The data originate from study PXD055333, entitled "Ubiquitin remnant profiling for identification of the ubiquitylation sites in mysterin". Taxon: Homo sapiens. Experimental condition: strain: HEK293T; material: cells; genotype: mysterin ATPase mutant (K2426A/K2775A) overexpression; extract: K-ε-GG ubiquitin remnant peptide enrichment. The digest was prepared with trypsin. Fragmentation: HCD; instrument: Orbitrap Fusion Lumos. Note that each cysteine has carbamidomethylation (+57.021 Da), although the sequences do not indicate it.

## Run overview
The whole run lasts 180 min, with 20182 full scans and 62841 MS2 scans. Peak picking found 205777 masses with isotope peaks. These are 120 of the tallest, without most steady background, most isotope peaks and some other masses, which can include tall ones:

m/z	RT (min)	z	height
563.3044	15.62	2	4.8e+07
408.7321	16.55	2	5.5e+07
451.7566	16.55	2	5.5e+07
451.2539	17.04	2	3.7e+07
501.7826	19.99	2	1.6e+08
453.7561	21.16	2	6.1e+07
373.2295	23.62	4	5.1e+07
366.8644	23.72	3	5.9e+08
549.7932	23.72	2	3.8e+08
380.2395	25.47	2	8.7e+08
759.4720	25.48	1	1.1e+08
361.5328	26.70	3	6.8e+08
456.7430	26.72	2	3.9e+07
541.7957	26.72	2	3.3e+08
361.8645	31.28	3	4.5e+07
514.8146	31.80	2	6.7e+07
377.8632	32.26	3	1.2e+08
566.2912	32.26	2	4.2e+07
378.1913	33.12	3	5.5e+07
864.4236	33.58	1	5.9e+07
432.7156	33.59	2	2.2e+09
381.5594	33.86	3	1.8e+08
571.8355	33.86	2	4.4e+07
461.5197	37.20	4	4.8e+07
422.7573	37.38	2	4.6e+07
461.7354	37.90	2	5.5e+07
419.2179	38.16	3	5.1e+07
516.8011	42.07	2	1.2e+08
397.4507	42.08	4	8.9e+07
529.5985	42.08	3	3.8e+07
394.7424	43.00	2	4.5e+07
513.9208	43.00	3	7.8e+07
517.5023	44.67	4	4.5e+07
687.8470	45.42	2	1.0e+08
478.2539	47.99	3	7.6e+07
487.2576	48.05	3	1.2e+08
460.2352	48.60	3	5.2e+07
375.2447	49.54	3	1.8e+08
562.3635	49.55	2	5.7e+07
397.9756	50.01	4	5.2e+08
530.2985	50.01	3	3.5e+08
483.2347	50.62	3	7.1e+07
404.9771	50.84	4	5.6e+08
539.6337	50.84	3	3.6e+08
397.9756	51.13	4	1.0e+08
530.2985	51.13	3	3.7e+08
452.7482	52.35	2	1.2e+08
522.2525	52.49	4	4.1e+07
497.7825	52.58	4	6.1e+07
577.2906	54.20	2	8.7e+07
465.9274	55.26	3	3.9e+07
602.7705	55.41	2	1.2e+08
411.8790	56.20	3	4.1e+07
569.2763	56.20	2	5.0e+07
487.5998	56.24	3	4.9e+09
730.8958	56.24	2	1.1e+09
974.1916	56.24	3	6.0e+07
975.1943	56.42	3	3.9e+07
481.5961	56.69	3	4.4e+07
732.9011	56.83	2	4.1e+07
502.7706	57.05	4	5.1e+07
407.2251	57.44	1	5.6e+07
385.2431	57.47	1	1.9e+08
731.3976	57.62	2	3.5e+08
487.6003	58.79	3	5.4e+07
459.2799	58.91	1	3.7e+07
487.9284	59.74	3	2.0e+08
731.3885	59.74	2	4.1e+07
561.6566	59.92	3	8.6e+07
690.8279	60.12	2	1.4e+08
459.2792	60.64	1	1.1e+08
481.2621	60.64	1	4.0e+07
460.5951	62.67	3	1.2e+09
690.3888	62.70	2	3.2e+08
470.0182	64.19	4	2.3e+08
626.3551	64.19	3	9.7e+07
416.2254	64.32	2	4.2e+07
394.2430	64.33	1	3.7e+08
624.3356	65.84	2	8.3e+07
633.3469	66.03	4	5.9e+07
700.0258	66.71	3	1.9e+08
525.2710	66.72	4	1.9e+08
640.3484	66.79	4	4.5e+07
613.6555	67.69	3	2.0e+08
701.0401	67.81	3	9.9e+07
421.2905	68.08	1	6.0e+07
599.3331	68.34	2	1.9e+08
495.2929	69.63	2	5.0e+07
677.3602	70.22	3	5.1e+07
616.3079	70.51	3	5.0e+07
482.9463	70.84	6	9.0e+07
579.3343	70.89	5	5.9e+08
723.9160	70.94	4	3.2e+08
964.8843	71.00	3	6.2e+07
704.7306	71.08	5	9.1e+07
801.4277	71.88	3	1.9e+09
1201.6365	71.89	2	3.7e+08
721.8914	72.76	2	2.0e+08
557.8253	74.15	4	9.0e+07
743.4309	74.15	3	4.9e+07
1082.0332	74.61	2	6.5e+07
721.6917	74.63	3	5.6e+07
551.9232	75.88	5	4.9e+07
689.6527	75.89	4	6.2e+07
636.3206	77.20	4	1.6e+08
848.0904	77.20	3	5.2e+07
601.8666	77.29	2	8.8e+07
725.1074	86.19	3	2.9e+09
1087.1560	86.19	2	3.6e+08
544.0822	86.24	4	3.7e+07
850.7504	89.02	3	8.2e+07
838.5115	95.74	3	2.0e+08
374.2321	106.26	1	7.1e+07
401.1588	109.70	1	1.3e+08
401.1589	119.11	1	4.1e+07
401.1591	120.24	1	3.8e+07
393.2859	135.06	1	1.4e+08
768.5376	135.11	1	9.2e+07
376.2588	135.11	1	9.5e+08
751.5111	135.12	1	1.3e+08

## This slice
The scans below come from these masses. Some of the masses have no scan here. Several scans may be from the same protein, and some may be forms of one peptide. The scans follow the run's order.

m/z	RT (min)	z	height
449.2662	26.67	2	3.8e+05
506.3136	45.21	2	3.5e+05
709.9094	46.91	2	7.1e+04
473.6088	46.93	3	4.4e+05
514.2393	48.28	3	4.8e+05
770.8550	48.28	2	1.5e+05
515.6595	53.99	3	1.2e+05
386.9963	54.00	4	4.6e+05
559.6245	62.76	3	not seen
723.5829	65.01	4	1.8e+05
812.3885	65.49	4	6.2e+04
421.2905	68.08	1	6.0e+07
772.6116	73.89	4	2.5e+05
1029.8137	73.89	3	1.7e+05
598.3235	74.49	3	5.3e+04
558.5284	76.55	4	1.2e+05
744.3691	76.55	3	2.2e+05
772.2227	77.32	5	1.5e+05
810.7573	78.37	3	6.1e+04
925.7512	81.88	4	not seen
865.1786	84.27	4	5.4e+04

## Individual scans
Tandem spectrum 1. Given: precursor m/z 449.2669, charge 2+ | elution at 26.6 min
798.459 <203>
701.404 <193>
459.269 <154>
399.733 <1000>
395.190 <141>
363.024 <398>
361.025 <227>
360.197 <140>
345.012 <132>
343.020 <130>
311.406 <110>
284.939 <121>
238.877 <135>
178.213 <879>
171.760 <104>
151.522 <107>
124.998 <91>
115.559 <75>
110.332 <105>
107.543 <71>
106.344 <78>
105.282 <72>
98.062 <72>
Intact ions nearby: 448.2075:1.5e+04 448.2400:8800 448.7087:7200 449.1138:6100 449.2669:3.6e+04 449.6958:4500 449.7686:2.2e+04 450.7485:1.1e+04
Proposed peptide: VPK(+114.04)VGQR
Confidence: 99%
Other candidates: none close
Source protein: Phosphatidylinositol 4-kinase type 2-alpha (PI4K2A, Q9BTU6)
Peak assignments:
ion	m/z
y3	360.197
y4	459.269
y5	701.404
y6	798.459
y6++	399.733

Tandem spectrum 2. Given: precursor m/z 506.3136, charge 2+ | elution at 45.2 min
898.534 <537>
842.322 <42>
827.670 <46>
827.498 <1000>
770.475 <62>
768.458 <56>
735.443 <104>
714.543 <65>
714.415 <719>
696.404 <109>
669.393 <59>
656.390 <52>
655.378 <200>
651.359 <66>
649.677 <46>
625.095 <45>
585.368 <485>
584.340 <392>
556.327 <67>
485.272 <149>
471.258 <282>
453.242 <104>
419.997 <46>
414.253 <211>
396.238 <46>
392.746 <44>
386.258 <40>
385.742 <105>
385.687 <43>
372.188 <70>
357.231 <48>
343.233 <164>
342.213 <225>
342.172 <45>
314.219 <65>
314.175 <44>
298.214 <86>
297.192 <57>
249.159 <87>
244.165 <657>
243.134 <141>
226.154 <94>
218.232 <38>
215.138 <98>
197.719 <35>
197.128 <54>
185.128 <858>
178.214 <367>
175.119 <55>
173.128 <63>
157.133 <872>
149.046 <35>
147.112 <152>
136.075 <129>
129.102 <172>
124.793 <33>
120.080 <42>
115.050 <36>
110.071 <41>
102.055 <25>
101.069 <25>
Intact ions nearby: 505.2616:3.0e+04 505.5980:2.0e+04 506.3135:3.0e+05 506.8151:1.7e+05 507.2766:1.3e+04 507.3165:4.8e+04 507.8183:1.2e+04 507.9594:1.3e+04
Proposed peptide: LALEK(+114.04)VPK
Confidence: 99%
Other candidates: none close
Source protein: Phosphatidylinositol 4-kinase type 2-alpha (PI4K2A, Q9BTU6)
Peak assignments:
ion	m/z
y1	147.112
y2	244.165
y3	343.233
y4	585.368
y5	714.415
y6	827.498
y6++	414.253
y7	898.534
b2	185.128
b3	298.214
b5	669.393
b6	768.458
y1-H2O	129.102
y2-H2O	226.154
y5-H2O	696.404
a2	157.133
internal-VP	197.128
internal-LE-CO	215.138
internal-LE	243.134
internal-K(+114.04)V-CO	314.219
internal-K(+114.04)V	342.213
internal-EK(+114.04)	372.188
internal-EK(+114.04)V-H2O	453.242
internal-EK(+114.04)V	471.258
internal-LEK(+114.04)	485.272
internal-LEK(+114.04)V	584.340
Imm-E	102.055

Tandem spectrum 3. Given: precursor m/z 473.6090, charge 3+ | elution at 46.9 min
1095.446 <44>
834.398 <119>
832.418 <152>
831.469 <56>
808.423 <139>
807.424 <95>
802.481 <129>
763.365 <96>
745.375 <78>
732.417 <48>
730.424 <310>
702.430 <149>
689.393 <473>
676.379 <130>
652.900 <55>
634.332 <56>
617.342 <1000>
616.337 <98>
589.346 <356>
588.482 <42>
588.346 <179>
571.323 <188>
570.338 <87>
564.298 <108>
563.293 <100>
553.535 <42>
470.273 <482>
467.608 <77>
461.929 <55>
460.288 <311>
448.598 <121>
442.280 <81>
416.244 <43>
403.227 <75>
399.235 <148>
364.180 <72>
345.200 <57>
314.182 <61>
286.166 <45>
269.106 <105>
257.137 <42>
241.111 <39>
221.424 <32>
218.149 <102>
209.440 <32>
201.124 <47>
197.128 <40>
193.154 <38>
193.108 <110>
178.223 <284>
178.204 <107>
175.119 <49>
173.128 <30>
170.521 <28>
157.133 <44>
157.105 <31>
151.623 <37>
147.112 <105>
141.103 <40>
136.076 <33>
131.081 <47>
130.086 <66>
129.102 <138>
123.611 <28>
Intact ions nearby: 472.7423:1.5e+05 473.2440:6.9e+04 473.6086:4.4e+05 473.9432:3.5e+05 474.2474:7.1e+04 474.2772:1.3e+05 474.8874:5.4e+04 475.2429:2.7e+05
Proposed peptide: RLEAFLTQK(+114.04)AK
Confidence: 99%
Other candidates: none close
Source protein: Dual specificity mitogen-activated protein kinase kinase 2 (MAP2K2, P36507)
Peak assignments:
ion	m/z
y1	147.112
y2	218.149
y3	460.288
y4	588.346
y5	689.393
y5++	345.200
y6	802.481
b3	399.235
b4	470.273
b5	617.342
b6	730.424
b7	831.469
b7++	416.244
y1-H2O	129.102
y1-NH3	130.086
y2-NH3	201.124
y3-H2O	442.280
y4-H2O	570.338
y4-NH3	571.323
y4-NH3++	286.166
a5	589.346
a6	702.430
parent-H2O+++	467.608
internal-K(+114.04)A	314.182

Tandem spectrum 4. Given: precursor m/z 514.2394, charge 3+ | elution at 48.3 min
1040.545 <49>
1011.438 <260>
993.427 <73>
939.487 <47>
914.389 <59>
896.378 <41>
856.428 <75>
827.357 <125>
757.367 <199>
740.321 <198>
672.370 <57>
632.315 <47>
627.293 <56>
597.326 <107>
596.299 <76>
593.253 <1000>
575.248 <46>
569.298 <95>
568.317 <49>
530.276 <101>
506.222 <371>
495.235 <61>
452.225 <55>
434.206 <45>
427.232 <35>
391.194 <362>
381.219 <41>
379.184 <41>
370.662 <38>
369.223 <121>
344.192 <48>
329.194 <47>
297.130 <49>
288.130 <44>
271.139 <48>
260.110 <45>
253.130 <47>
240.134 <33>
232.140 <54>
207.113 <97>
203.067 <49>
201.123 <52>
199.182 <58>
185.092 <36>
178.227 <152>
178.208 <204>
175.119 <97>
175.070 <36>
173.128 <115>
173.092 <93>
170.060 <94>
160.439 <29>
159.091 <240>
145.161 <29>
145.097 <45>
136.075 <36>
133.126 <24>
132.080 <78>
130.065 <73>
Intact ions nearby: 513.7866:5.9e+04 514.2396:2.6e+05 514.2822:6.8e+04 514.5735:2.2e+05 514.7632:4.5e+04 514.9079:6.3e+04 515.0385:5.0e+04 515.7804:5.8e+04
Proposed peptide: WTK(+114.04)PSSFSDSER
Confidence: 99%
Other candidates: none close
Source protein: LEM domain-containing protein 2 (LEMD2, Q8NC56)
Peak assignments:
ion	m/z
y1	175.119
y3	391.194
y4	506.222
y5	593.253
y5++	297.130
y6	740.321
y6++	370.662
y7	827.357
y8	914.389
y9	1011.438
y10++	627.293
b3	530.276
y5-H2O	575.248
y8-H2O	896.378
y9-H2O	993.427
internal-SS	175.070
internal-PS	185.092
internal-SD	203.067
internal-TK(+114.04)	344.192
internal-K(+114.04)PS	427.232
Imm-W	159.091

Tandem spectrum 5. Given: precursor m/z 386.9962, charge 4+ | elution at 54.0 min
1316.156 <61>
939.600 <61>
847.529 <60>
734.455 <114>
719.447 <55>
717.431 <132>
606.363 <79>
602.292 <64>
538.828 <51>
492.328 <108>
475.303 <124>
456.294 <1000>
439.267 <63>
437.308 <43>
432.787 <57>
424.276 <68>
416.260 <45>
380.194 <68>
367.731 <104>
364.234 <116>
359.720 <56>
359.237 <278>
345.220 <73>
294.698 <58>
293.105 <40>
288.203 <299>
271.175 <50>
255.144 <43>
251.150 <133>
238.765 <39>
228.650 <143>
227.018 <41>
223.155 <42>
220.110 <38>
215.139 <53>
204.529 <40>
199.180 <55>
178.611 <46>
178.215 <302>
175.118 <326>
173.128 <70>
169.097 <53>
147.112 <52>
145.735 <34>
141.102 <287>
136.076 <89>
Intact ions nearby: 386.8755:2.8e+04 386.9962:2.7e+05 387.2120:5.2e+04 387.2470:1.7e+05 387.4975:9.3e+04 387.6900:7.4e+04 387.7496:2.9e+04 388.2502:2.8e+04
Proposed peptide: KLIHLEIK(+114.04)PAIR
Confidence: 99%
Other candidates: none close
Source protein: Dual specificity mitogen-activated protein kinase kinase 2 (MAP2K2, P36507) (or a close relative)
Peak assignments:
ion	m/z
y1	175.118
y2	288.203
y3	359.237
y4	456.294
y4++	228.650
y6+++	271.175
b4	492.328
b6	734.455
b6++	367.731
b7++	424.276
y4-NH3	439.267
b4-NH3	475.303
b5-NH3++	294.698
b6-NH3	717.431
internal-PA-CO	141.102
internal-PA	169.097
internal-IH-CO	223.155
internal-IH	251.150
internal-LIH	364.234
internal-HLE	380.194

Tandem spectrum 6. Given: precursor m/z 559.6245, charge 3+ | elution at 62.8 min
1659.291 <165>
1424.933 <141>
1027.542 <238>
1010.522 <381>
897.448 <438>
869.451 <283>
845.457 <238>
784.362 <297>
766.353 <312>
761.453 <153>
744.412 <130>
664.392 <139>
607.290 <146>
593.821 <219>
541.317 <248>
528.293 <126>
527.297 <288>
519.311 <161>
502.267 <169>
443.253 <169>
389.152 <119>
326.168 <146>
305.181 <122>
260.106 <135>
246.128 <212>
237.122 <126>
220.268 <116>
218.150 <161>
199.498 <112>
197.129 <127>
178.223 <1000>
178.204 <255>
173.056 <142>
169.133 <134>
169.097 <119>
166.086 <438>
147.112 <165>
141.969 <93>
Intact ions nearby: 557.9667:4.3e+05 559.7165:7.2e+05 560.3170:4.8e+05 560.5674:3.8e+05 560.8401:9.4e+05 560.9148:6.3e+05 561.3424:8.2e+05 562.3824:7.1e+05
Proposed peptide: DGQERPTILK(+114.04)STAF
Confidence: 90%
Other candidates: none close
Source protein: Organic cation/carnitine transporter 2 (SLC22A5, O76082)
Peak assignments:
ion	m/z
y1	166.086
y2	237.122
b2	173.056
b7	784.362
b8	897.448
b9	1010.522
b7-H2O	766.353
a8	869.451

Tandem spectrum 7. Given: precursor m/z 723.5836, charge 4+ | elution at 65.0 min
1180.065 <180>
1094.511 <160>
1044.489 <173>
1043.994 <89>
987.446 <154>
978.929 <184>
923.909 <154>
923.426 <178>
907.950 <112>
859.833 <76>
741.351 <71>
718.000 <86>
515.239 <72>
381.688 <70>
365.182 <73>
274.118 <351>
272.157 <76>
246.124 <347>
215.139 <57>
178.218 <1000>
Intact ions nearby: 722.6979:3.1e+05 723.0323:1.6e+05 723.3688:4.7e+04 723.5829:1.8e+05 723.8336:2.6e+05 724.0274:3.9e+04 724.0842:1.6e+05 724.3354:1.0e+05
Proposed peptide: SWMEGLTLQDYSEHCK(+114.04)HNESVVK
Confidence: 50%
Other candidates: SWMEGLTLQDYSEHCKHNESVVK(+114.04) (prob. 10%)
Localization is not certain.
Source protein: 26S proteasome non-ATPase regulatory subunit 14 (PSMD14, O00487), if the peptide is right
Peak assignments, taking the likeliest candidate:
ion	m/z
y14++	923.426
y15++	987.446
y16++	1043.994
y17++	1094.511
b2	274.118
y5-H2O++	272.157
y15-NH3++	978.929
a2	246.124
internal-LT	215.139
y16++ iso1	1044.489

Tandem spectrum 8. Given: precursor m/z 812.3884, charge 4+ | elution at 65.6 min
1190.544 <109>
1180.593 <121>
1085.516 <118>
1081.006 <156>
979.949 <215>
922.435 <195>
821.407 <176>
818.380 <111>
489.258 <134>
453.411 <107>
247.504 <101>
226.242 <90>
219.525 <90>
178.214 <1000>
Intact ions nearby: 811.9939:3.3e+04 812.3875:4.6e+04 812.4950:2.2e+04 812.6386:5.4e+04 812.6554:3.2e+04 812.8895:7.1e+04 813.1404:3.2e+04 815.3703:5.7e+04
Proposed peptide: IQNK(+114.04)PYTETVDSDGRPDEVVAEEAWQR
Confidence: 60%
Other candidates: none close
Source protein: Ubiquitin carboxyl-terminal hydrolase 19 (USP19, O94966), if the peptide is right
Peak assignments:
ion	m/z
y3	489.258
y6	818.380
y14++	821.407
y16++	922.435
y17++	979.949

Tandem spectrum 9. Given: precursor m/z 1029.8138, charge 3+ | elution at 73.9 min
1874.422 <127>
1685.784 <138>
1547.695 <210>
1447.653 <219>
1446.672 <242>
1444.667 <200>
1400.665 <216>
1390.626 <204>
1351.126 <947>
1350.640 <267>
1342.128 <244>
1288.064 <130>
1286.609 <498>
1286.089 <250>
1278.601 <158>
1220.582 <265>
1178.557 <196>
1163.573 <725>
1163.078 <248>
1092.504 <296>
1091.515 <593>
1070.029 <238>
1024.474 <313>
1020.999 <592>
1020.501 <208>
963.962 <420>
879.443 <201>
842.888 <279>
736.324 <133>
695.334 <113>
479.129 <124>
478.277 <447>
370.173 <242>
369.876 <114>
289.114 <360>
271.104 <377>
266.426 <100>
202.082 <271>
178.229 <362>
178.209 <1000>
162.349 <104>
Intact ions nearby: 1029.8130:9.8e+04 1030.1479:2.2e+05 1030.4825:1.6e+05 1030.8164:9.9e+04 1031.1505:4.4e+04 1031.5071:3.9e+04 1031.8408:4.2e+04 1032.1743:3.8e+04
Proposed peptide: SNSVEMDWVLK(+114.04)HTGPNSPDTANDGFVR
Confidence: 99%
Other candidates: none close
Source protein: Heterogeneous nuclear ribonucleoprotein H2 (HNRNPH2, P55795)
Peak assignments:
ion	m/z
y4	478.277
y8	879.443
y10	1091.515
y11	1178.557
y13++	695.334
y14	1446.672
y15	1547.695
y16++	842.888
y17++	963.962
y18++	1020.501
y19++	1070.029
y20++	1163.078
y21++	1220.582
y22++	1286.089
y23++	1350.640
b2	202.082
b3	289.114
y23-NH3++	1342.128
b3-H2O	271.104
b4-H2O	370.173

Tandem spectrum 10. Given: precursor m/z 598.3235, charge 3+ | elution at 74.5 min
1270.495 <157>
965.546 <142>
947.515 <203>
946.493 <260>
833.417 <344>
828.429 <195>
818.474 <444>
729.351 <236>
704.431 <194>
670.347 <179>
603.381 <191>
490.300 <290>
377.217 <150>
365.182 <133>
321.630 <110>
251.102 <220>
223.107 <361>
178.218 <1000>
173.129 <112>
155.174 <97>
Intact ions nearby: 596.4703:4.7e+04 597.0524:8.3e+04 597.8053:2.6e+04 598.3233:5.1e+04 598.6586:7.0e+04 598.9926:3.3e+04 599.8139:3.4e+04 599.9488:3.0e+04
Proposed peptide: K(+114.04)GTDVNVFNTILTTR
Confidence: 99%
Other candidates: none close
Source protein: Annexin A1 (ANXA1, P04083)
Peak assignments:
ion	m/z
y3	377.217
y4	490.300
y5	603.381
y6	704.431
y7	818.474
y8	965.546
b6	729.351
b6++	365.182
b7	828.429
y8-H2O	947.515

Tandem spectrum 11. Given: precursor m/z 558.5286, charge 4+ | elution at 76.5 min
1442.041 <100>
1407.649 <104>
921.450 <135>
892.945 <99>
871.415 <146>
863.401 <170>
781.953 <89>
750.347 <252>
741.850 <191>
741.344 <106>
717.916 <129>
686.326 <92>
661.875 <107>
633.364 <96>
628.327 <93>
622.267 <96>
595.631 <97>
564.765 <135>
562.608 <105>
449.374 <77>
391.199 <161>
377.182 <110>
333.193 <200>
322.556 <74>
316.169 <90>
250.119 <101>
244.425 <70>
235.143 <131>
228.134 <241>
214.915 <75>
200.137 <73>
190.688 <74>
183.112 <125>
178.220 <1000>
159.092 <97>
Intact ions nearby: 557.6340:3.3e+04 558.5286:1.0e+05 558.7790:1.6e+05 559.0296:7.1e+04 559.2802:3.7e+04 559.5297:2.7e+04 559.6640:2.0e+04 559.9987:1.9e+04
Proposed peptide: LNYVK(+114.04)EELHQLQCEWK
Confidence: 99%
Other candidates: none close
Source protein: Midasin (MDN1, Q9NU22)
Peak assignments:
ion	m/z
y2	333.193
y4	622.267
y6	863.401
y8++	564.765
y11++	750.347
y12++	871.415
b2	228.134
b3	391.199
y2-NH3	316.169
y11-H2O++	741.344
y11-NH3++	741.850
a2	200.137
internal-NYV	377.182
Imm-W	159.092

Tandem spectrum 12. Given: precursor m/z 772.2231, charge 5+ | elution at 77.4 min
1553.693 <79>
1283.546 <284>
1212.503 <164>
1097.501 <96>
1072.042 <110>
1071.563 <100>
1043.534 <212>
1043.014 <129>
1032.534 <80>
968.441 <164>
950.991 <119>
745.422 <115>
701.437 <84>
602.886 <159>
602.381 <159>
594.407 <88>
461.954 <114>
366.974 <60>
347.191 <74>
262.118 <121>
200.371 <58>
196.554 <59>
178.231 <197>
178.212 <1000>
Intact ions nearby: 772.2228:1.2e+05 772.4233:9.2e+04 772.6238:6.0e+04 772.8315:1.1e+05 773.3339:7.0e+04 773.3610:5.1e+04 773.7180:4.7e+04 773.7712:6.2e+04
Proposed peptide: RKPVLPALTINPTIAEGPSPTSEGASEANLVDLQK(+114.04)K at M+1
Confidence: 55%
Other candidates: none close
Source protein: Dual specificity mitogen-activated protein kinase kinase 2 (MAP2K2, P36507), if the peptide is right
Peak assignments:
ion	m/z
y5	745.422
y17++	950.991
y19++	1043.014
b5	594.407
b11++	602.381
b13++	701.437
b11++ iso1	602.886

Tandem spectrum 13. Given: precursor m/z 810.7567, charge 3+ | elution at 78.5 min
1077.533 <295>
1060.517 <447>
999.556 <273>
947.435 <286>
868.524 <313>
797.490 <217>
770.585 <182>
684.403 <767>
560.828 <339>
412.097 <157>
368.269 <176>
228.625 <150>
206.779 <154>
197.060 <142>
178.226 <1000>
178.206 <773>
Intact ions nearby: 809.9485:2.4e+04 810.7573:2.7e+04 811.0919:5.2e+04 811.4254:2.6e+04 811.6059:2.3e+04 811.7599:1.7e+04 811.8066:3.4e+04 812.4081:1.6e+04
Proposed peptide: (-17.03)-QALHSGQNQLK(+114.04)EMAIPVLEAR
Confidence: 90%
Other candidates: none close
Source protein: Delta-1-pyrroline-5-carboxylate synthase (ALDH18A1, P54886)
Peak assignments:
ion	m/z
y6	684.403
y7	797.490
y8	868.524
y9	999.556
b9	947.435
b10	1060.517

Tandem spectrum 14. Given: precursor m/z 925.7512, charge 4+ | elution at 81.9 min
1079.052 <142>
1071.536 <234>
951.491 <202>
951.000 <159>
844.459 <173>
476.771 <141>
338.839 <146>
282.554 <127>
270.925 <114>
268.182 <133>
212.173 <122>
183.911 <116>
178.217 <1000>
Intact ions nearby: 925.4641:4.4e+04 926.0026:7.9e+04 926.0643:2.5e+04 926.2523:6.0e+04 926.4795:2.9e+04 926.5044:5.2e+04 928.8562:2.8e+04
Proposed peptide: KPVLPALTINPTIAEGPSPTSEGASEANLVDLQK(+114.04)K
Confidence: 35%
Other candidates: K(+114.04)PVLPALTINPTIAEGPSPTSEGASEANLVDLQKK (prob. 15%); KPVLPALTINPTIAEGPSPTSEGASEANLVDLQKK(+114.04) (prob. 10%)
Localization is not certain.
Source protein: Dual specificity mitogen-activated protein kinase kinase 2 (MAP2K2, P36507), if the peptide is right
Peak assignments, taking the likeliest candidate:
ion	m/z
y17++	951.000
y20++	1071.536
b5++	268.182

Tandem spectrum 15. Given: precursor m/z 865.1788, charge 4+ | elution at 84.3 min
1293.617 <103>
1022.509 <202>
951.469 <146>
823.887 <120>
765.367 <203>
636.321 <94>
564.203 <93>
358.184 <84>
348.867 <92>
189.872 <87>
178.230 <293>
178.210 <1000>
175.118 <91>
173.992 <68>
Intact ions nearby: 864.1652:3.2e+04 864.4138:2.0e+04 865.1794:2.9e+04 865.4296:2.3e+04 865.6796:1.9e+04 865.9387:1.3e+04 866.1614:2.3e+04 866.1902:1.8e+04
Proposed peptide: TPGRPTSSQSYEQNIK(+114.04)QIGTFASVEQFWR at M+1
Confidence: 60%
Other candidates: none close
Source protein: Eukaryotic translation initiation factor 4E type 2 (EIF4E2, O60573), if the peptide is right
Peak assignments:
ion	m/z
y1	175.118
y4	636.321
y5	765.367
y7	951.469
y8	1022.509
b15++	823.887

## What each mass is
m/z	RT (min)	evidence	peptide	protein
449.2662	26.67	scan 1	VPK(+114.04)VGQR	PI4K2A
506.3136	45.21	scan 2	LALEK(+114.04)VPK	PI4K2A
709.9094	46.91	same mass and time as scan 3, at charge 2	RLEAFLTQK(+114.04)AK	MAP2K2
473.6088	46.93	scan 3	RLEAFLTQK(+114.04)AK	MAP2K2
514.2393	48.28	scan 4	WTK(+114.04)PSSFSDSER	LEMD2
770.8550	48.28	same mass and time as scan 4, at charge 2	WTK(+114.04)PSSFSDSER	LEMD2
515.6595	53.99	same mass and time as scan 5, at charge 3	KLIHLEIK(+114.04)PAIR	MAP2K2 (or a close relative)
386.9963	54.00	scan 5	KLIHLEIK(+114.04)PAIR	MAP2K2 (or a close relative)
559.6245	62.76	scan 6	DGQERPTILK(+114.04)STAF	SLC22A5
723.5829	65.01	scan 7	SWMEGLTLQDYSEHCK(+114.04)HNESVVK (only a guess)	PSMD14, if the peptide is right
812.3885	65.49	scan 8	IQNK(+114.04)PYTETVDSDGRPDEVVAEEAWQR (uncertain)	USP19, if the peptide is right
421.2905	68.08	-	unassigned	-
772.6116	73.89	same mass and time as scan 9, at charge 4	SNSVEMDWVLK(+114.04)HTGPNSPDTANDGFVR	HNRNPH2
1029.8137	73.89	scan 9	SNSVEMDWVLK(+114.04)HTGPNSPDTANDGFVR	HNRNPH2
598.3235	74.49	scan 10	K(+114.04)GTDVNVFNTILTTR	ANXA1
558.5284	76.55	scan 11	LNYVK(+114.04)EELHQLQCEWK	MDN1
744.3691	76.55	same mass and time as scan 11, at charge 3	LNYVK(+114.04)EELHQLQCEWK	MDN1
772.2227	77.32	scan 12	RKPVLPALTINPTIAEGPSPTSEGASEANLVDLQK(+114.04)K at M+1 (uncertain)	MAP2K2, if the peptide is right
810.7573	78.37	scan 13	(-17.03)-QALHSGQNQLK(+114.04)EMAIPVLEAR	ALDH18A1
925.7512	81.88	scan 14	KPVLPALTINPTIAEGPSPTSEGASEANLVDLQK(+114.04)K (only a guess)	MAP2K2, if the peptide is right
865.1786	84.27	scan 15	TPGRPTSSQSYEQNIK(+114.04)QIGTFASVEQFWR at M+1 (uncertain)	EIF4E2, if the peptide is right

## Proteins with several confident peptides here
- Scans 1 and 2: 2 peptides of Phosphatidylinositol 4-kinase type 2-alpha (PI4K2A, Q9BTU6). These scans cover residues 236-247 of its 479 residues.
- Scans 3 and 5: 2 peptides of Dual specificity mitogen-activated protein kinase kinase 2 (MAP2K2, P36507). These scans cover residues 53-63 and 101-112 of its 400 residues. 1 of the peptides could also come from a close relative. Scans 12 and 14 may belong here too.